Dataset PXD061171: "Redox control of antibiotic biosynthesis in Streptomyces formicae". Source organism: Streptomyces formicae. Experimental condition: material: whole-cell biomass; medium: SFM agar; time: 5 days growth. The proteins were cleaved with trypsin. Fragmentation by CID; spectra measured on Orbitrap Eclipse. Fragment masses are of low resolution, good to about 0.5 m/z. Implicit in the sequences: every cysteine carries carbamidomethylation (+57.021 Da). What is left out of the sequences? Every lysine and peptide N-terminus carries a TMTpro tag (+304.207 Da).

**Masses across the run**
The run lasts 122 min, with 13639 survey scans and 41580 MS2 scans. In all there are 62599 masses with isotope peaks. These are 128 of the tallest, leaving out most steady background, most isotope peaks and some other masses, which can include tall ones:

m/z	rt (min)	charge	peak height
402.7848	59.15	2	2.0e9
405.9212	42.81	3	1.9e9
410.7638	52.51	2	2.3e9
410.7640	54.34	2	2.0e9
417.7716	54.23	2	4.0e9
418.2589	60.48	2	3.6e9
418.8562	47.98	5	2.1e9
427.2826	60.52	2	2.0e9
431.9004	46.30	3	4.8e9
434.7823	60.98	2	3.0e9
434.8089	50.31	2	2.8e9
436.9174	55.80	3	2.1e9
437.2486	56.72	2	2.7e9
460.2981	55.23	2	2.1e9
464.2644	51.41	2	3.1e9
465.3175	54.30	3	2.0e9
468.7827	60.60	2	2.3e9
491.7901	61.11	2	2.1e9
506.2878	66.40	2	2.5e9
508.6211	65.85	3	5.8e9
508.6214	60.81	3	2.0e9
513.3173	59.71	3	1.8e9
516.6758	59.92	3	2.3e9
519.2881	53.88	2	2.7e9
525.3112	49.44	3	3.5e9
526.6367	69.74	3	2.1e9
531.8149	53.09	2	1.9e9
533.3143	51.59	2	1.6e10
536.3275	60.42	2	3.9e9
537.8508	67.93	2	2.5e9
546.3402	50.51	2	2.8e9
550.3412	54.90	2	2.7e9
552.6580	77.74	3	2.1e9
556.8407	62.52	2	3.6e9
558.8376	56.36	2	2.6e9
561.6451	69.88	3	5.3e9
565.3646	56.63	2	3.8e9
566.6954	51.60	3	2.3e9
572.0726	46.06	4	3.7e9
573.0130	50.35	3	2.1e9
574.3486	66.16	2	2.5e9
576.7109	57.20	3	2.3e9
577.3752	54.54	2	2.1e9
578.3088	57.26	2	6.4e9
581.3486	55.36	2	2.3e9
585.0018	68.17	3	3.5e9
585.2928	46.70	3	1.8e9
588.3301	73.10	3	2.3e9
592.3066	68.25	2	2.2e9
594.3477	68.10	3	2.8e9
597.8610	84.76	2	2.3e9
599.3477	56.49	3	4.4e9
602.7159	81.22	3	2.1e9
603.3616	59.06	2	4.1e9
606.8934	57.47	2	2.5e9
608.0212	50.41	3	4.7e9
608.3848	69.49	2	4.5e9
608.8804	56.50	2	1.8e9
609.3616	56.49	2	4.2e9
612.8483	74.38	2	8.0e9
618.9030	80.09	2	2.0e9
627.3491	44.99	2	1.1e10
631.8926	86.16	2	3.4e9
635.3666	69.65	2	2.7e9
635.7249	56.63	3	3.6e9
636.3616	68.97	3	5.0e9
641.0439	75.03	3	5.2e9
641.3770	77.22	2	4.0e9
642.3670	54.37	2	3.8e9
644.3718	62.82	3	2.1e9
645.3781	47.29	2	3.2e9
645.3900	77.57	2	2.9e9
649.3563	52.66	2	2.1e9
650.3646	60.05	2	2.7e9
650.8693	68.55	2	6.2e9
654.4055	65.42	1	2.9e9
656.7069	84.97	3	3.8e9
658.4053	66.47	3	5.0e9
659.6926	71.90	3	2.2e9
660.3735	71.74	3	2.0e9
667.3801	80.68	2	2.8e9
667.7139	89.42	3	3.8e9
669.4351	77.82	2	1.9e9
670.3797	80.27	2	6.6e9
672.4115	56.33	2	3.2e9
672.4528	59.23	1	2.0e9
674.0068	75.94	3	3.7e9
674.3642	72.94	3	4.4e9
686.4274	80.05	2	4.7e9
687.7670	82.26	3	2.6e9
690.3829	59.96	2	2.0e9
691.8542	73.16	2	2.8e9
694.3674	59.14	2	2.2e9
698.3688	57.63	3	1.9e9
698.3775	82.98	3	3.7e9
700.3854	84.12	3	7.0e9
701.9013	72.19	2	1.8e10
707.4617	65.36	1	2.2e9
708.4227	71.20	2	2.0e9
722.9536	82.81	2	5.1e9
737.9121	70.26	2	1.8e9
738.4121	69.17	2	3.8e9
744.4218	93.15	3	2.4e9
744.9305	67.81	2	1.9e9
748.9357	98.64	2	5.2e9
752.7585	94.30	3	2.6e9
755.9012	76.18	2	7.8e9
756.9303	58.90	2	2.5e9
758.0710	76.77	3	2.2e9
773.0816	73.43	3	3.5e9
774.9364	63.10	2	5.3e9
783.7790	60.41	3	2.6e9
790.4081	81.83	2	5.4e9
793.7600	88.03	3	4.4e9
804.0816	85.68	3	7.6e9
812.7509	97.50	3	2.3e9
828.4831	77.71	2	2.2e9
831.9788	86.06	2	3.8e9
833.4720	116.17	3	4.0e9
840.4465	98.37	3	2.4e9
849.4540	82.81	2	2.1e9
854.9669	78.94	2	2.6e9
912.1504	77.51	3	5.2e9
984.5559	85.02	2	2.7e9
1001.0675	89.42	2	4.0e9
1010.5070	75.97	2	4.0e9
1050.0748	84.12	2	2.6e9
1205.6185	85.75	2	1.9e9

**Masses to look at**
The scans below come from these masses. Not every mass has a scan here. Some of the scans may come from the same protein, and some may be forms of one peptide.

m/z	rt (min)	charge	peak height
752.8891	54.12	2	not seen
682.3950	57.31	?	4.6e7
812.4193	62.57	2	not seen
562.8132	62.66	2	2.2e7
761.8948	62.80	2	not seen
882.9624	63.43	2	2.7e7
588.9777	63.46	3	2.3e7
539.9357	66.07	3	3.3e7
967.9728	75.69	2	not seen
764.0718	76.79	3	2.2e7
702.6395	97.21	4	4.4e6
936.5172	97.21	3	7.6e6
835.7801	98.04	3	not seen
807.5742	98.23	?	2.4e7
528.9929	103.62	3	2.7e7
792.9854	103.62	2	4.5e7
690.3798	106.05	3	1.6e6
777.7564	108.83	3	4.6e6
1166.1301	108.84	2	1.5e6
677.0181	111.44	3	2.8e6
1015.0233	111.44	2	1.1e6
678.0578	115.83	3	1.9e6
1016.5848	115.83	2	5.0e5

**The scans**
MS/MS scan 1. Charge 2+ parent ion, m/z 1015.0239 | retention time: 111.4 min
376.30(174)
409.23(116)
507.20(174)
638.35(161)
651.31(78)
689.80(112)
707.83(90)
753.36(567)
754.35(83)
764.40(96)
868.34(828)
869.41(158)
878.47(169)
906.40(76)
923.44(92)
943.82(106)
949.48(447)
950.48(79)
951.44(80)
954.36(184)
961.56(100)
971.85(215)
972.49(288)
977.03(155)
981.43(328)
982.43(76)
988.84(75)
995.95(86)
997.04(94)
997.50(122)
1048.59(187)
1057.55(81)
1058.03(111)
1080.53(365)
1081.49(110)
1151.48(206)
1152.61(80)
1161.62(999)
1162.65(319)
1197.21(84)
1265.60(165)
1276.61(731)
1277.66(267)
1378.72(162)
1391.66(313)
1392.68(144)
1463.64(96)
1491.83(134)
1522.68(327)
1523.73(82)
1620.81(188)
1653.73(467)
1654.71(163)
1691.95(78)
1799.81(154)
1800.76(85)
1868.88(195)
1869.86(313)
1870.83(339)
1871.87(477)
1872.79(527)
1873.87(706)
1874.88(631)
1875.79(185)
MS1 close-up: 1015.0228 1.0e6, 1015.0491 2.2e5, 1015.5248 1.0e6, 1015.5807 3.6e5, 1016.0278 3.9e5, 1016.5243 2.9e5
Putative peptide: AMMDDLVANLLEAYR (99%)
From: Peptidase, M13 family (PepO) (KY5_7856, A0A291QN07)
Peak annotations:
| m/z | ion |
|---|---|
| 376.30 | b1 |
| 409.23 | y3 |
| 507.20 | b2 |
| 638.35 | b3 |
| 651.31 | y5 |
| 753.36 | b4 |
| 754.35 | b4 isotope |
| 764.40 | y6 |
| 868.34 | b5 |
| 869.41 | b5 isotope |
| 878.47 | y7 |
| 949.48 | y8 |
| 950.48 | y8 isotope |
| 981.43 | b6 |
| 982.43 | b6 isotope |
| 1048.59 | y9 |
| 1080.53 | b7 |
| 1081.49 | b7 isotope |
| 1151.48 | b8 |
| 1152.61 | b8 isotope |
| 1161.62 | y10 |
| 1162.65 | y10 isotope |
| 1265.60 | b9 |
| 1276.61 | y11 |
| 1277.66 | y11 isotope |
| 1378.72 | b10 |
| 1391.66 | y12 |
| 1392.68 | y12 isotope |
| 1491.83 | b11 |
| 1522.68 | y13 |
| 1523.73 | y13 isotope |
| 1620.81 | b12 |
| 1653.73 | y14 |
| 1654.71 | y14 isotope |
| 1691.95 | b13 |

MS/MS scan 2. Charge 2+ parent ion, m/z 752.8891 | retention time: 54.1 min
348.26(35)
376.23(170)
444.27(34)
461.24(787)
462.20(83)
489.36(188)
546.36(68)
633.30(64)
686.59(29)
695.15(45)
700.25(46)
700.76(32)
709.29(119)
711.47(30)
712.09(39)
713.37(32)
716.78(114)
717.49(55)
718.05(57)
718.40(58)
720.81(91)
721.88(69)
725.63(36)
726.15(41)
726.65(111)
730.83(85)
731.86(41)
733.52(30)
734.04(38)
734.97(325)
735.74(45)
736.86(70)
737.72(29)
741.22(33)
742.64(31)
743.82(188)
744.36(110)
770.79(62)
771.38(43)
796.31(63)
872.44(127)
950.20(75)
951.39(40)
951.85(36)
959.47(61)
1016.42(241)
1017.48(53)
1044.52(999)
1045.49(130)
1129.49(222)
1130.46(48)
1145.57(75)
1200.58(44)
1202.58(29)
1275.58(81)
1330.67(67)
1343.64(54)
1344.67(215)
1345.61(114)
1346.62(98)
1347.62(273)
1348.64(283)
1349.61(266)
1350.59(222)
Putative peptide: AIGYYGDTGQR (99%)
From: Cell division inhibitor (KY5_2177, A0A291Q6S4)
Peak annotations:
| m/z | ion |
|---|---|
| 348.26 | a1 |
| 376.23 | b1 |
| 444.27 | y4-NH3 |
| 461.24 | y4 |
| 462.20 | y4 isotope |
| 489.36 | b2 |
| 546.36 | b3 |
| 633.30 | y6 |
| 709.29 | b4 |
| 743.82 | precursor-H2O++ |
| 796.31 | y7 |
| 872.44 | b5 |
| 959.47 | y8 |
| 1016.42 | y9 |
| 1017.48 | y9 isotope |
| 1044.52 | b7 |
| 1045.49 | b7 isotope |
| 1129.49 | y10 |
| 1130.46 | y10 isotope |
| 1145.57 | b8 |
| 1202.58 | b9 |
| 1330.67 | b10 |

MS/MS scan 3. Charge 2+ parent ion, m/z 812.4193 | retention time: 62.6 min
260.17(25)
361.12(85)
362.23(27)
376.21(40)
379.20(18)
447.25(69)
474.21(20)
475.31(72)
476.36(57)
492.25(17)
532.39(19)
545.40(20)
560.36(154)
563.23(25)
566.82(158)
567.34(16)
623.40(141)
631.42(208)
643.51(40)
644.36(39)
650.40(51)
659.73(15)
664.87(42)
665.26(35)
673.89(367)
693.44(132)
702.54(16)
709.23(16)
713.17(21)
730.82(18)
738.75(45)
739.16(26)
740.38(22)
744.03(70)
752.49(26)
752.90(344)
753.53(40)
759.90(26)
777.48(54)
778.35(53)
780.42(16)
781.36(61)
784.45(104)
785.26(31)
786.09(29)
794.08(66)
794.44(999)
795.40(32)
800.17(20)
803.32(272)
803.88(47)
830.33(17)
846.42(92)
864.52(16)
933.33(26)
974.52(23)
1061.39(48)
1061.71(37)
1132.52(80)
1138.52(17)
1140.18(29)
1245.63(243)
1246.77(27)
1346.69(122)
Putative peptide: ANCPVSQALTGTT (99%)
From: Organic hydroperoxide resistance protein (KY5_6875, A0A291QKA8)
Peak annotations:
| m/z | ion |
|---|---|
| 260.17 | y3-H2O |
| 361.12 | y4-H2O |
| 362.23 | y4-H2O isotope |
| 376.21 | b1 |
| 379.20 | y4 |
| 492.25 | y5 |
| 563.23 | y6 |
| 650.40 | b3 |
| 803.32 | precursor-H2O++ |
| 846.42 | b5 |
| 933.33 | b6 |
| 974.52 | y10 |
| 1061.39 | b7 |
| 1132.52 | b8 |
| 1245.63 | b9 |
| 1246.77 | b9 isotope |
| 1346.69 | b10 |

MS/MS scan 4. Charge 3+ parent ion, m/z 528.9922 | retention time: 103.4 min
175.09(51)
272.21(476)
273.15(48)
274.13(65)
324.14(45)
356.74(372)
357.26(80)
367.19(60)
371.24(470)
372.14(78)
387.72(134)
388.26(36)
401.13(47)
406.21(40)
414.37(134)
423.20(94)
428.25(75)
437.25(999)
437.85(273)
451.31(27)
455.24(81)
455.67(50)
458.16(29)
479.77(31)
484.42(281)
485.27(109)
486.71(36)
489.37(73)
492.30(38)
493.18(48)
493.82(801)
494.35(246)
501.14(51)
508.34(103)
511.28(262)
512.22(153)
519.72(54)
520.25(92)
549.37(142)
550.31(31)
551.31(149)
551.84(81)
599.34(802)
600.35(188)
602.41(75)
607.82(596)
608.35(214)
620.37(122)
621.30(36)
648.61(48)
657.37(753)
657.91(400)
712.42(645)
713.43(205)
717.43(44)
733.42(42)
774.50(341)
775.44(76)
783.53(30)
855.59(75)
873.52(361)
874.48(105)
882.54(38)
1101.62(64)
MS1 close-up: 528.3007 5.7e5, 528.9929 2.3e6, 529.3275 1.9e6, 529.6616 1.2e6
Putative peptide: ALLDGVIDLVPR (99%)
From: N-formylglutamate deformylase (KY5_5940, A0A291QHC8)
Peak annotations:
| m/z | ion |
|---|---|
| 175.09 | y1 |
| 272.21 | y2 |
| 356.74 | y6++ |
| 371.24 | y3 |
| 372.14 | y3 isotope |
| 387.72 | b5++ |
| 406.21 | y7++ |
| 428.25 | b6-H2O++ |
| 437.25 | b6++ |
| 484.42 | y4 |
| 485.27 | y4 isotope |
| 489.37 | b2 |
| 492.30 | y9++ |
| 493.82 | b7++ |
| 551.31 | b8++ |
| 599.34 | y5 |
| 600.35 | y5 isotope |
| 602.41 | b3 |
| 607.82 | b9++ |
| 657.37 | b10++ |
| 712.42 | y6 |
| 713.43 | y6 isotope |
| 717.43 | b4 |
| 774.50 | b5 |
| 775.44 | b5 isotope |
| 855.59 | b6-H2O |
| 873.52 | b6 |
| 874.48 | b6 isotope |
| 1101.62 | b8 |

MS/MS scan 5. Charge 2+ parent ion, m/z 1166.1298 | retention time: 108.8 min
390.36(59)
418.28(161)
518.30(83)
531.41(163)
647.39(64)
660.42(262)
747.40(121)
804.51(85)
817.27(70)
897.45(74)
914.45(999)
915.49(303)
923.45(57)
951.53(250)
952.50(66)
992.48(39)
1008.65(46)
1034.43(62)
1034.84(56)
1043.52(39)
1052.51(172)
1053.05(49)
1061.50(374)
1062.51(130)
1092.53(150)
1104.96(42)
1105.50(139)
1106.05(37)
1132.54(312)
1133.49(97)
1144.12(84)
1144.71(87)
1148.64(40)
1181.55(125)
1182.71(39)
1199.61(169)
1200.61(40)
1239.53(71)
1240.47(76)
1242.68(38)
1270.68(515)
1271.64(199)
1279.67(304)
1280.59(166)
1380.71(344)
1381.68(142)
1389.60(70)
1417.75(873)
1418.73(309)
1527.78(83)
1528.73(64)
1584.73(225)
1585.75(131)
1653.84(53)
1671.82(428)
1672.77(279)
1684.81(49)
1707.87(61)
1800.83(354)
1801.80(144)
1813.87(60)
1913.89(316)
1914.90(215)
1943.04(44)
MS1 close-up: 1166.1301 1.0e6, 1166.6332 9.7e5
Putative peptide: LLESGFTFAFPGIEETLR (99%)
From: Cell division inhibitor (KY5_2177, A0A291Q6S4)
Peak annotations:
| m/z | ion |
|---|---|
| 390.36 | a1 |
| 418.28 | b1 |
| 518.30 | y4 |
| 531.41 | b2 or y9++ |
| 647.39 | y5 |
| 660.42 | b3 |
| 747.40 | b4 |
| 804.51 | b5 |
| 817.27 | y7 |
| 897.45 | y8-NH3 |
| 914.45 | y8 |
| 915.49 | y8 isotope |
| 923.45 | a6 |
| 951.53 | b6 |
| 952.50 | b6 isotope |
| 1034.43 | b7-H2O |
| 1043.52 | y9-H2O |
| 1052.51 | b7 |
| 1061.50 | y9 |
| 1062.51 | y9 isotope |
| 1132.54 | y10 |
| 1133.49 | y10 isotope |
| 1181.55 | b8-H2O |
| 1182.71 | b8-H2O isotope |
| 1199.61 | b8 |
| 1200.61 | b8 isotope |
| 1242.68 | a9 |
| 1270.68 | b9 |
| 1271.64 | b9 isotope |
| 1279.67 | y11 |
| 1280.59 | y11 isotope |
| 1380.71 | y12 |
| 1381.68 | y12 isotope |
| 1417.75 | b10 |
| 1418.73 | b10 isotope |
| 1527.78 | y13 |
| 1528.73 | y13 isotope |
| 1584.73 | y14 |
| 1585.75 | y14 isotope |
| 1653.84 | y15-H2O |
| 1671.82 | y15 |
| 1672.77 | y15 isotope |
| 1684.81 | b13 |
| 1800.83 | y16 |
| 1801.80 | y16 isotope |
| 1813.87 | b14 |
| 1913.89 | y17 |
| 1914.90 | y17 isotope |
| 1943.04 | b15 |

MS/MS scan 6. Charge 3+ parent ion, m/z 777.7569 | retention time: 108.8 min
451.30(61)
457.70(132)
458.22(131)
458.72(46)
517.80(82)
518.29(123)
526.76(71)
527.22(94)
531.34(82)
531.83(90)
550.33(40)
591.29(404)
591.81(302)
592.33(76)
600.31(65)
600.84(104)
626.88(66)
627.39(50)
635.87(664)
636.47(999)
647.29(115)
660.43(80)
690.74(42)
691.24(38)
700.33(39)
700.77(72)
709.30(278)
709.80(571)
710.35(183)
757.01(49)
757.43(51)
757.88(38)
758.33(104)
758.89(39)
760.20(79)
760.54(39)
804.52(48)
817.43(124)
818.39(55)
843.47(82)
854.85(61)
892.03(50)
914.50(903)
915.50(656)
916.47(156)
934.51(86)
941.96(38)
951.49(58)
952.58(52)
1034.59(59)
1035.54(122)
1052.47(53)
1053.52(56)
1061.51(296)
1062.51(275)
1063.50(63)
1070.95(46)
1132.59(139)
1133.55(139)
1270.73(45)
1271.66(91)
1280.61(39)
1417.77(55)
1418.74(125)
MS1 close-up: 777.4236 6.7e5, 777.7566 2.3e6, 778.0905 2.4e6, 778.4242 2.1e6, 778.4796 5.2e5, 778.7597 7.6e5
The same neutral mass as scan 5, in a different charge state and at about the same time. The peaks in common include that scan's b9, b10, y4, y5, y7, y8, y9 and y10.
Putative peptide: LLESGFTFAFPGIEETLR (99%)
From: Cell division inhibitor (KY5_2177, A0A291Q6S4)
Peak annotations:
| m/z | ion |
|---|---|
| 457.70 | y8++ |
| 518.29 | y4 |
| 531.34 | b2 or y9++ |
| 626.88 | b9-H2O++ |
| 635.87 | b9++ |
| 647.29 | y5 |
| 660.43 | b3 |
| 700.33 | b10-H2O++ |
| 709.80 | b10++ |
| 758.33 | b11++ |
| 760.54 | y6 |
| 804.52 | b5 |
| 817.43 | y7 |
| 818.39 | y7 isotope |
| 892.03 | y16-H2O++ |
| 914.50 | y8 |
| 915.50 | y8 isotope |
| 934.51 | b6-NH3 |
| 951.49 | b6 |
| 1034.59 | b7-H2O |
| 1035.54 | b7-NH3 |
| 1052.47 | b7 |
| 1061.51 | y9 |
| 1132.59 | y10 |
| 1270.73 | b9 |
| 1417.77 | b10 |

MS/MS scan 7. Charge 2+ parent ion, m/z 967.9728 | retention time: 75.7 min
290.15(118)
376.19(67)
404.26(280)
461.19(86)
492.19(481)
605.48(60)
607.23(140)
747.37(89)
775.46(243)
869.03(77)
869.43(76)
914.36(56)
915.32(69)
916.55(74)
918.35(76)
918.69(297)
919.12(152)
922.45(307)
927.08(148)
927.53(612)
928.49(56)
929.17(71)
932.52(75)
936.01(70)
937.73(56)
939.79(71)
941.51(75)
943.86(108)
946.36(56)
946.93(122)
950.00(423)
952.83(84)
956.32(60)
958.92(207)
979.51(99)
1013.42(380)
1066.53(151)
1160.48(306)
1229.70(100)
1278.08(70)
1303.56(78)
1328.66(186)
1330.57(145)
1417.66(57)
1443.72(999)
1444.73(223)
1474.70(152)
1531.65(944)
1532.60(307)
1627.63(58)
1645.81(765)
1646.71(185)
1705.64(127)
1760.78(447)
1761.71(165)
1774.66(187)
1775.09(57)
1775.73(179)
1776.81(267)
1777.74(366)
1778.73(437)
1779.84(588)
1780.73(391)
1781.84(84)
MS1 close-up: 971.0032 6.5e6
Putative peptide: VGGSGLFGSYVDSDDR (99%)
From: Peptidase, M13 family (PepO) (KY5_7856, A0A291QN07)
Peak annotations:
| m/z | ion |
|---|---|
| 290.15 | y2 |
| 376.19 | a1 |
| 404.26 | b1 |
| 461.19 | b2 |
| 492.19 | y4 |
| 605.48 | b4 |
| 607.23 | y5 |
| 747.37 | a6 |
| 775.46 | b6 |
| 869.43 | y7 |
| 922.45 | b7 |
| 956.32 | y8 |
| 958.92 | precursor-H2O++ |
| 979.51 | b8 |
| 1013.42 | y9 |
| 1066.53 | b9 |
| 1160.48 | y10 |
| 1229.70 | b10 |
| 1328.66 | b11 |
| 1330.57 | y12 |
| 1417.66 | y13 |
| 1443.72 | b12 |
| 1444.73 | b12 isotope |
| 1474.70 | y14 |
| 1531.65 | y15 |
| 1532.60 | y15 isotope |
| 1627.63 | b14-H2O |
| 1645.81 | b14 |
| 1646.71 | b14 isotope |
| 1760.78 | b15 |
| 1761.71 | b15 isotope |

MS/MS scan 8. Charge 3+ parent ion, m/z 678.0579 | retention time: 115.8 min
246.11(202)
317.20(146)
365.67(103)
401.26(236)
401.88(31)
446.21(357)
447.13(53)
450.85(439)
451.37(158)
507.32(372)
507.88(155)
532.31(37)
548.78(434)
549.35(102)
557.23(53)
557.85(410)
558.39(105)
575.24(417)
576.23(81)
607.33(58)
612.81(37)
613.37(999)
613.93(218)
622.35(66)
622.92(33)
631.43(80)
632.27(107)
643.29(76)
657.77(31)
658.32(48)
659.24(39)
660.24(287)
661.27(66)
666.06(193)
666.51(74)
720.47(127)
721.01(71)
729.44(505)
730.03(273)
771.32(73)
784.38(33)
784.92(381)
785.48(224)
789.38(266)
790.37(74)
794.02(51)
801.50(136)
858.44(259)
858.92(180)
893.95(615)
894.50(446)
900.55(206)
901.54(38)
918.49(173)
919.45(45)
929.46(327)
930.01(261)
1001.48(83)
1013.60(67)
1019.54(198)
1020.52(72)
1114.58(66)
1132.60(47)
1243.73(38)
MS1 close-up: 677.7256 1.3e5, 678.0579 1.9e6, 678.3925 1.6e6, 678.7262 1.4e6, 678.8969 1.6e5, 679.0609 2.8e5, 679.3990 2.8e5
Putative peptide: NLVVAVLTELTEEAAR (99%)
From: Periplasmic aromatic aldehyde oxidoreductase, FAD binding subunit YagS (KY5_0466c, A0A291Q1W9)
Peak annotations:
| m/z | ion |
|---|---|
| 246.11 | y2 |
| 317.20 | y3 |
| 365.67 | b4++ |
| 401.26 | b5++ |
| 446.21 | y4 |
| 447.13 | y4 isotope |
| 450.85 | b6++ or y8-H2O++ |
| 507.32 | b7++ |
| 532.31 | b2 |
| 548.78 | b8-H2O++ |
| 557.23 | y5-H2O |
| 557.85 | b8++ |
| 575.24 | y5 |
| 576.23 | y5 isotope |
| 607.33 | y11-H2O++ |
| 613.37 | b3-H2O or b9-H2O++ |
| 622.35 | b9++ |
| 631.43 | b3 |
| 658.32 | y6-H2O |
| 720.47 | b11-H2O++ |
| 729.44 | b11++ |
| 771.32 | y7-H2O |
| 784.38 | b5-NH3 |
| 784.92 | b12-H2O++ |
| 789.38 | y7 |
| 790.37 | y7 isotope |
| 794.02 | b12++ |
| 801.50 | b5 |
| 858.44 | b13++ |
| 893.95 | b14++ |
| 900.55 | b6 |
| 901.54 | b6 isotope |
| 918.49 | y8 |
| 919.45 | y8 isotope |
| 929.46 | b15++ |
| 1001.48 | y9-H2O |
| 1013.60 | b7 |
| 1019.54 | y9 |
| 1020.52 | y9 isotope |
| 1132.60 | y10 |
| 1243.73 | b9 |

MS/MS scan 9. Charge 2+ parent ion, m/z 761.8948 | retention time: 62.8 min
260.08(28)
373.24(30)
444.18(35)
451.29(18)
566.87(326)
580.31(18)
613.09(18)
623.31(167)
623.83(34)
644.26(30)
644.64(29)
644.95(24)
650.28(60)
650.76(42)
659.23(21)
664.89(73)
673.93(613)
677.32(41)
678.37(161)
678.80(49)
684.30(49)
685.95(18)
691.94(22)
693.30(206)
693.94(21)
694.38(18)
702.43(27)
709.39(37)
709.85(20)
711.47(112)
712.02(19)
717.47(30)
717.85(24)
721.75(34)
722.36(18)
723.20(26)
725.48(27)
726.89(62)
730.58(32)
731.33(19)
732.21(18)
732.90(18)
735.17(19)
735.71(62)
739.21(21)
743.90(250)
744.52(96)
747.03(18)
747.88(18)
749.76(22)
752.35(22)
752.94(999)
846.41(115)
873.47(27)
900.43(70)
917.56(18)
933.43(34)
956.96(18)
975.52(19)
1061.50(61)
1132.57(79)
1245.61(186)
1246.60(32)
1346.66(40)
Relative to scan 3, this peptide measures about 101.05 Da lighter. Shared peaks include scan 3's b3, b5, b6, b7, b8, b9 and b10. Shifted by that mass: that scan's y10 to 873.47 (y9 here).
Putative peptide: ANCPVSQALTGT (99%)
From: Organic hydroperoxide resistance protein (KY5_6875, A0A291QKA8)
Peak annotations:
| m/z | ion |
|---|---|
| 260.08 | y3-H2O |
| 373.24 | y4-H2O |
| 444.18 | y5-H2O |
| 650.28 | b3 |
| 659.23 | y7-H2O |
| 677.32 | y7 |
| 752.94 | precursor-H2O++ |
| 846.41 | b5 |
| 873.47 | y9 |
| 933.43 | b6 |
| 1061.50 | b7 |
| 1132.57 | b8 |
| 1245.61 | b9 |
| 1246.60 | b9 isotope |
| 1346.66 | b10 |

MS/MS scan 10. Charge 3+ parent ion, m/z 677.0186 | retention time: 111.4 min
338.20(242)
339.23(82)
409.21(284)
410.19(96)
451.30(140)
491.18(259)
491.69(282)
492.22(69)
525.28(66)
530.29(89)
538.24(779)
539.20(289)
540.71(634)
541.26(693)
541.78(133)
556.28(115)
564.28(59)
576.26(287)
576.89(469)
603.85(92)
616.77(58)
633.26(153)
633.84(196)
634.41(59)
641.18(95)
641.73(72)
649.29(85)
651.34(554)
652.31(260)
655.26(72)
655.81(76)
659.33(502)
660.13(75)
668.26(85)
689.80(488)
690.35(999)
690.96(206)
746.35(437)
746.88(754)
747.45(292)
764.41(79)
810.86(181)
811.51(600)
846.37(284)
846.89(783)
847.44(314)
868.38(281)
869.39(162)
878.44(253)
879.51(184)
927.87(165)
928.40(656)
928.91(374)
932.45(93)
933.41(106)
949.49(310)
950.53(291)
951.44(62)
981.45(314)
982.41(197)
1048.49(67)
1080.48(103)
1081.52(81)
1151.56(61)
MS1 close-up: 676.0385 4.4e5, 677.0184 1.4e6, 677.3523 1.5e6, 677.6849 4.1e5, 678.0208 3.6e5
The same neutral mass as scan 1, at another charge and at about the same time. The peaks in common include that scan's b7, b8, y3, y5, y6, y7, y8 and y9.
Putative peptide: AMMDDLVANLLEAYR (99%)
From: Peptidase, M13 family (PepO) (KY5_7856, A0A291QN07)
Peak annotations:
| m/z | ion |
|---|---|
| 338.20 | y2 |
| 409.21 | y3 |
| 410.19 | y3 isotope |
| 525.28 | y9++ |
| 538.24 | y4 |
| 539.20 | y4 isotope |
| 541.26 | b7++ |
| 576.26 | b8++ |
| 633.26 | b9++ or y5-H2O |
| 651.34 | y5 |
| 652.31 | y5 isotope |
| 690.35 | b10++ |
| 746.88 | b11++ |
| 764.41 | y6 |
| 810.86 | b12++ |
| 846.89 | b13++ |
| 868.38 | b5 |
| 869.39 | b5 isotope |
| 878.44 | y7 |
| 879.51 | y7 isotope |
| 928.40 | b14++ |
| 932.45 | y8-NH3 |
| 949.49 | y8 |
| 981.45 | b6 |
| 982.41 | b6 isotope |
| 1048.49 | y9 |
| 1080.48 | b7 |
| 1081.52 | b7 isotope |
| 1151.56 | b8 |

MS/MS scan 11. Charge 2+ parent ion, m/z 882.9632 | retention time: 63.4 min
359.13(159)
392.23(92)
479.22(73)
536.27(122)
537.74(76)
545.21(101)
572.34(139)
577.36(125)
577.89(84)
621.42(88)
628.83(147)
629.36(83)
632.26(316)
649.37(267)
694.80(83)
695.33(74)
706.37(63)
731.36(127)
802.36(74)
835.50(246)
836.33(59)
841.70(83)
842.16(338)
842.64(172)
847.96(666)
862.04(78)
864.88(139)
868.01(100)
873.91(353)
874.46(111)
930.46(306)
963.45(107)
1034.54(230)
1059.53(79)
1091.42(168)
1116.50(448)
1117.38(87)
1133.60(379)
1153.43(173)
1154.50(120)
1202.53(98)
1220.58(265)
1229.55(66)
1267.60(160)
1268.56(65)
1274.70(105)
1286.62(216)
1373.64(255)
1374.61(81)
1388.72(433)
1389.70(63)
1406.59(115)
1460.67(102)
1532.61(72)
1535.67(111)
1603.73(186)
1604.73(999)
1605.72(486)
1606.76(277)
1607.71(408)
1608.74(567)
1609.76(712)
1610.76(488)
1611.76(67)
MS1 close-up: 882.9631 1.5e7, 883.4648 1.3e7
Putative peptide: SSGIGEQAVSWPSR (99%)
From: Organic hydroperoxide resistance protein (KY5_6875, A0A291QKA8)
Peak annotations:
| m/z | ion |
|---|---|
| 359.13 | y3 |
| 392.23 | b1 |
| 479.22 | b2 |
| 536.27 | b3 |
| 545.21 | y4 |
| 621.42 | a4 |
| 632.26 | y5 |
| 649.37 | b4 |
| 706.37 | b5 |
| 731.36 | y6 |
| 802.36 | y7 |
| 835.50 | b6 |
| 836.33 | b6 isotope |
| 873.91 | precursor-H2O++ |
| 930.46 | y8 |
| 963.45 | b7 |
| 1034.54 | b8 |
| 1059.53 | y9 |
| 1116.50 | y10 |
| 1117.38 | y10 isotope |
| 1133.60 | b9 |
| 1202.53 | b10-H2O |
| 1220.58 | b10 |
| 1229.55 | y11 |
| 1286.62 | y12 |
| 1373.64 | y13 |
| 1374.61 | y13 isotope |
| 1388.72 | b11-H2O |
| 1406.59 | b11 |

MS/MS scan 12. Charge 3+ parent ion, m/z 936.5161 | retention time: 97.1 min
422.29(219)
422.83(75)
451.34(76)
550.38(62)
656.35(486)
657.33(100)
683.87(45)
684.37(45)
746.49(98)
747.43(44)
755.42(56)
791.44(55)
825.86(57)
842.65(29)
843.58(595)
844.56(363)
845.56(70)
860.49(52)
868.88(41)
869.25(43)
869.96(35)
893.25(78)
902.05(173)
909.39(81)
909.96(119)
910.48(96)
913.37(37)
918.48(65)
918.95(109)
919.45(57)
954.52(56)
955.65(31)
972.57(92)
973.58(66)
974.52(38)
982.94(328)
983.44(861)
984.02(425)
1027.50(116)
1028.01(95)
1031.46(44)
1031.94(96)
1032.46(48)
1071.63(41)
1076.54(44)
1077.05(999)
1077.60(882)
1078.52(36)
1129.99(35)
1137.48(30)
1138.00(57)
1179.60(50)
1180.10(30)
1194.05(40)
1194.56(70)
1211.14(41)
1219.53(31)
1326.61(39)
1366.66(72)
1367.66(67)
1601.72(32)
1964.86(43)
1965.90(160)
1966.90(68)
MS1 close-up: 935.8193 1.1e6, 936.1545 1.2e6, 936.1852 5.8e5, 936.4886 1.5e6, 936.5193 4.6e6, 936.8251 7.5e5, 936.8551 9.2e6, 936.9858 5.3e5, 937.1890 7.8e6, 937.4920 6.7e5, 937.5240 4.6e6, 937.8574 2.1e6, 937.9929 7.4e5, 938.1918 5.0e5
Putative peptide: RTDEWINFPWSVEPPVVK (99%)
From: Xanthine-guanine phosphoribosyltransferase (KY5_4219, A0A291QCL4)
Peak annotations:
| m/z | ion |
|---|---|
| 422.29 | y5++ |
| 451.34 | y1 |
| 550.38 | y2 |
| 683.87 | b8++ |
| 746.49 | y4 |
| 747.43 | y4 isotope |
| 825.86 | b10++ |
| 843.58 | y5 |
| 844.56 | y5 isotope |
| 868.88 | b11++ |
| 909.39 | b12-H2O++ |
| 918.95 | b12++ |
| 954.52 | y6-H2O |
| 972.57 | y6 |
| 973.58 | y6 isotope |
| 983.44 | b13++ |
| 1031.94 | b14++ |
| 1071.63 | y7 |
| 1077.60 | a6 |
| 1179.60 | b17++ |
| 1219.53 | b7 |
| 1366.66 | b8 |
| 1367.66 | b8 isotope |
| 1964.86 | b13 |

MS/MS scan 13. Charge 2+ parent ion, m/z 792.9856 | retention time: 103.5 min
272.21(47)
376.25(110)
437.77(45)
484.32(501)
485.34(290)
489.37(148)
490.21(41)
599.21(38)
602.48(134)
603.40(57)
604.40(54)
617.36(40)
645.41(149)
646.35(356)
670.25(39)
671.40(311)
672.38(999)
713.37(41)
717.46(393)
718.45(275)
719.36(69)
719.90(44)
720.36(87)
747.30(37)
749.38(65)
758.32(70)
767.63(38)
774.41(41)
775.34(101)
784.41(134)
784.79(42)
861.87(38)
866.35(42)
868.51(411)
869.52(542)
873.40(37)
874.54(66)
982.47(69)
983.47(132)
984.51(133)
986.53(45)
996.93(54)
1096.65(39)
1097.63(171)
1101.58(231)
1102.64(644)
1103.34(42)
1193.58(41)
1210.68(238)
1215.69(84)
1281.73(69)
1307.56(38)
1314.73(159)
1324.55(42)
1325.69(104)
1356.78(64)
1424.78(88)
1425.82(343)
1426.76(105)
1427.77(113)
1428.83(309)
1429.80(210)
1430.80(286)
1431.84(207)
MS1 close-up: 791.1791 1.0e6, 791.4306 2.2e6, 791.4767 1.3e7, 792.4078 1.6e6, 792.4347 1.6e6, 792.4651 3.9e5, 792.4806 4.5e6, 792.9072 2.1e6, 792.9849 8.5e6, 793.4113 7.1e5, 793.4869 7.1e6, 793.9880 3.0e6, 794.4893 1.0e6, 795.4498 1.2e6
The same neutral mass as scan 4, in a different charge state and at about the same time. Recurring here: that scan's b3, b4, b5, b6, b8, y2, y4 and y5.
Putative peptide: ALLDGVIDLVPR (99%)
From: N-formylglutamate deformylase (KY5_5940, A0A291QHC8)
Peak annotations:
| m/z | ion |
|---|---|
| 272.21 | y2 |
| 376.25 | b1 |
| 484.32 | y4 |
| 489.37 | b2 |
| 490.21 | b2 isotope |
| 599.21 | y5 |
| 602.48 | b3 |
| 603.40 | b3 isotope |
| 717.46 | b4 |
| 774.41 | b5 |
| 868.51 | y8 |
| 873.40 | b6 |
| 983.47 | y9 |
| 986.53 | b7 |
| 1096.65 | y10 |
| 1101.58 | b8 |

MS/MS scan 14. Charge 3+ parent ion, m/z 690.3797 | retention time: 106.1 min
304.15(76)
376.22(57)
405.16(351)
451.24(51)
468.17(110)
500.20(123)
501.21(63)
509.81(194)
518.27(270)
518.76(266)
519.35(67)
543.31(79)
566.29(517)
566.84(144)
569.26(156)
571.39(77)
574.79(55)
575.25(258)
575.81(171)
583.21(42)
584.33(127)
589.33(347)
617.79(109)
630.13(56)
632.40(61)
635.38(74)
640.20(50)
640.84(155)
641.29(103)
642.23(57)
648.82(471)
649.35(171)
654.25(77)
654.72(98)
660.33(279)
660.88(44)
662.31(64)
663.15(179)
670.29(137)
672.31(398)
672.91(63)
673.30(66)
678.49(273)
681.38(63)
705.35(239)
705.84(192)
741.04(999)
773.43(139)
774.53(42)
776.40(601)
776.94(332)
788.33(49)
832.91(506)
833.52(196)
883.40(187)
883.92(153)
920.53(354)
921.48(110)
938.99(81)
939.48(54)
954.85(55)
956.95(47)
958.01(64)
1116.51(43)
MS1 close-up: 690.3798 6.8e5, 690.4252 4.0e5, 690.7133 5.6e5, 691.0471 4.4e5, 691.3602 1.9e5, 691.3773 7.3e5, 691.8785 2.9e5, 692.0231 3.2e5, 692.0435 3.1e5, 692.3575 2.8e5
Putative peptide: APSEVM[+15.9949]TLFLAALTER (99%)
From: Protein tyrosine/serine phosphatase (KY5_5387c, A0A291QG34)
Peak annotations:
| m/z | ion |
|---|---|
| 304.15 | y2 |
| 376.22 | b1 |
| 405.16 | y3 |
| 500.20 | y4-H2O |
| 518.27 | y4 |
| 518.76 | b7++ |
| 566.29 | b8-H2O++ |
| 571.39 | y5-H2O |
| 575.25 | b8++ |
| 589.33 | y5 |
| 632.40 | y11-H2O++ |
| 641.29 | y11++ |
| 648.82 | b9++ |
| 660.33 | y6 |
| 705.35 | b10++ |
| 741.04 | b11++ |
| 773.43 | y7 |
| 774.53 | y7 isotope |
| 776.40 | b12++ |
| 788.33 | b5 |
| 832.91 | b13++ |
| 883.40 | b14++ |
| 920.53 | y8 |
| 921.48 | y8 isotope |
| 938.99 | b15-H2O++ |

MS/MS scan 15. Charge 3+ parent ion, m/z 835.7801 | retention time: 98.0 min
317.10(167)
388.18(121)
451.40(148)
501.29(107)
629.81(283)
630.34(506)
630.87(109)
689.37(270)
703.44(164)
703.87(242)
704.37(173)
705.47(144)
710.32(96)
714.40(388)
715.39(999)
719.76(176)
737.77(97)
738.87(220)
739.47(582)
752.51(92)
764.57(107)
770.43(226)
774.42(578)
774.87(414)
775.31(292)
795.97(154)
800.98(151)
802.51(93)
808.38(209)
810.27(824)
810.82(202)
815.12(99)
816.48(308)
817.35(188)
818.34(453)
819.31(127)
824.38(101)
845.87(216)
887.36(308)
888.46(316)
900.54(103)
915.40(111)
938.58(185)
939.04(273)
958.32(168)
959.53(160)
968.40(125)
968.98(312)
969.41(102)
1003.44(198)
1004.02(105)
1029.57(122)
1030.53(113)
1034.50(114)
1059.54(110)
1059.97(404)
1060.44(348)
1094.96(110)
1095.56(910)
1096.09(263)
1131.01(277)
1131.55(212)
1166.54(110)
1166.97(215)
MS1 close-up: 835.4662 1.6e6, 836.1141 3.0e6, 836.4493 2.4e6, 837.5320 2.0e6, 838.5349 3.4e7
Putative peptide: ALTGGPVSAEAFAAAADAELAAAR (90%)
From: Periplasmic aromatic aldehyde oxidoreductase, FAD binding subunit YagS (KY5_0466c, A0A291Q1W9)
Peak annotations:
| m/z | ion |
|---|---|
| 317.10 | y3 |
| 388.18 | y4 |
| 501.29 | y5 |
| 630.34 | y6 |
| 703.44 | b12++ |
| 704.37 | b5 |
| 738.87 | b13++ |
| 774.42 | b14++ |
| 810.27 | b15++ |
| 816.48 | y8 |
| 817.35 | y8 isotope |
| 887.36 | y9 |
| 900.54 | b7 |
| 938.58 | b18++ |
| 958.32 | y10 or y21++ |
| 1029.57 | y11 |
| 1059.97 | b20++ |
| 1095.56 | b21++ |

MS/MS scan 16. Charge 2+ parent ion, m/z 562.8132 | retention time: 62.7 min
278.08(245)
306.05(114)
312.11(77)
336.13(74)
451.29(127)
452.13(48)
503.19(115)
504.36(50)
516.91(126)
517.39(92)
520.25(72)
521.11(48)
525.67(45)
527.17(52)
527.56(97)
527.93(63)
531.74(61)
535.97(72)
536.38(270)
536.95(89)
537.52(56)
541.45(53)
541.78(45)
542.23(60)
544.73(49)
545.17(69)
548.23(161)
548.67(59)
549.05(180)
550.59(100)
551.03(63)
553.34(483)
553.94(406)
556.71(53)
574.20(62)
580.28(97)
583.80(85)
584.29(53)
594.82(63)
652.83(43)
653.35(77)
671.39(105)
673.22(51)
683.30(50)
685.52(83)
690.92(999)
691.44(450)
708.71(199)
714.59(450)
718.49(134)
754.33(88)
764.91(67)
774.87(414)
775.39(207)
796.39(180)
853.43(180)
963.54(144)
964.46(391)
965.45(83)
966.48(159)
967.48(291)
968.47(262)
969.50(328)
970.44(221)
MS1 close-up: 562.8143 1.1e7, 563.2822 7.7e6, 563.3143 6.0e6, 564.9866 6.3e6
Putative peptide: FCALGPR (90%)
From: Protein tyrosine/serine phosphatase (KY5_5387c, A0A291QG34)
Peak annotations:
| m/z | ion |
|---|---|
| 312.11 | y3-NH3 |
| 553.34 | precursor-H2O++ |
| 584.29 | a2 |
| 673.22 | y6 |
| 683.30 | b3 |
| 796.39 | b4 |
| 853.43 | b5 |

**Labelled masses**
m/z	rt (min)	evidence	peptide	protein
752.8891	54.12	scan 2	AIGYYGDTGQR	Cell division inhibitor (A0A291Q6S4)
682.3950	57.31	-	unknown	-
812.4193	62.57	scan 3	ANCPVSQALTGTT	Organic hydroperoxide resistance protein (A0A291QKA8)
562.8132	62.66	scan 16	FCALGPR	Protein tyrosine/serine phosphatase (A0A291QG34)
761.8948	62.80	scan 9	ANCPVSQALTGT	Organic hydroperoxide resistance protein (A0A291QKA8)
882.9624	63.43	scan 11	SSGIGEQAVSWPSR	Organic hydroperoxide resistance protein (A0A291QKA8)
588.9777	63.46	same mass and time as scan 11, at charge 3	SSGIGEQAVSWPSR	Organic hydroperoxide resistance protein (A0A291QKA8)
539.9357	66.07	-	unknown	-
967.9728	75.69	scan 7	VGGSGLFGSYVDSDDR	Peptidase, M13 family (PepO) (A0A291QN07)
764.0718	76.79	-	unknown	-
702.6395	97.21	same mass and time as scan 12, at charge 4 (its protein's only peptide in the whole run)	RTDEWINFPWSVEPPVVK	Xanthine-guanine phosphoribosyltransferase (A0A291QCL4) (rests on one peptide)
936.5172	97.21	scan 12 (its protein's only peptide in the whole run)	RTDEWINFPWSVEPPVVK	Xanthine-guanine phosphoribosyltransferase (A0A291QCL4) (rests on one peptide)
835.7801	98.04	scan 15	ALTGGPVSAEAFAAAADAELAAAR	Periplasmic aromatic aldehyde oxidoreductase, FAD binding subunit YagS (A0A291Q1W9)
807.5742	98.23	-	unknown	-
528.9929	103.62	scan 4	ALLDGVIDLVPR	N-formylglutamate deformylase (A0A291QHC8)
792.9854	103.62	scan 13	ALLDGVIDLVPR	N-formylglutamate deformylase (A0A291QHC8)
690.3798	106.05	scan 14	APSEVM[+15.9949]TLFLAALTER	Protein tyrosine/serine phosphatase (A0A291QG34)
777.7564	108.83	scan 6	LLESGFTFAFPGIEETLR	Cell division inhibitor (A0A291Q6S4)
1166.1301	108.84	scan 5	LLESGFTFAFPGIEETLR	Cell division inhibitor (A0A291Q6S4)
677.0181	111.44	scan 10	AMMDDLVANLLEAYR	Peptidase, M13 family (PepO) (A0A291QN07)
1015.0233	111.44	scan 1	AMMDDLVANLLEAYR	Peptidase, M13 family (PepO) (A0A291QN07)
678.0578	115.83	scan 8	NLVVAVLTELTEEAAR	Periplasmic aromatic aldehyde oxidoreductase, FAD binding subunit YagS (A0A291Q1W9)
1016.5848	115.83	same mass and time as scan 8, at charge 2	NLVVAVLTELTEEAAR	Periplasmic aromatic aldehyde oxidoreductase, FAD binding subunit YagS (A0A291Q1W9)

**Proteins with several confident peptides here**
- Scans 1, 7 and 10: 2 peptides of Peptidase, M13 family (PepO) (KY5_7856, A0A291QN07). These scans cover residues 128-143 and 353-367 of its 655 residues.
- Scans 2, 5 and 6: 2 peptides of Cell division inhibitor (KY5_2177, A0A291Q6S4). These scans cover residues 119-129 and 282-299 of its 302 residues.
- Scans 3, 9 and 11: 3 peptides of Organic hydroperoxide resistance protein (KY5_6875, A0A291QKA8). These scans cover residues 26-39 and 121-133 of its 141 residues.
- Scans 8 and 15: 2 peptides of Periplasmic aromatic aldehyde oxidoreductase, FAD binding subunit YagS (KY5_0466c, A0A291Q1W9). These scans cover residues 278-301 and 315-330 of its 330 residues.
- Scans 14 and 16: 2 peptides of Protein tyrosine/serine phosphatase (KY5_5387c, A0A291QG34). These scans cover residues 71-77 and 223-238 of its 276 residues.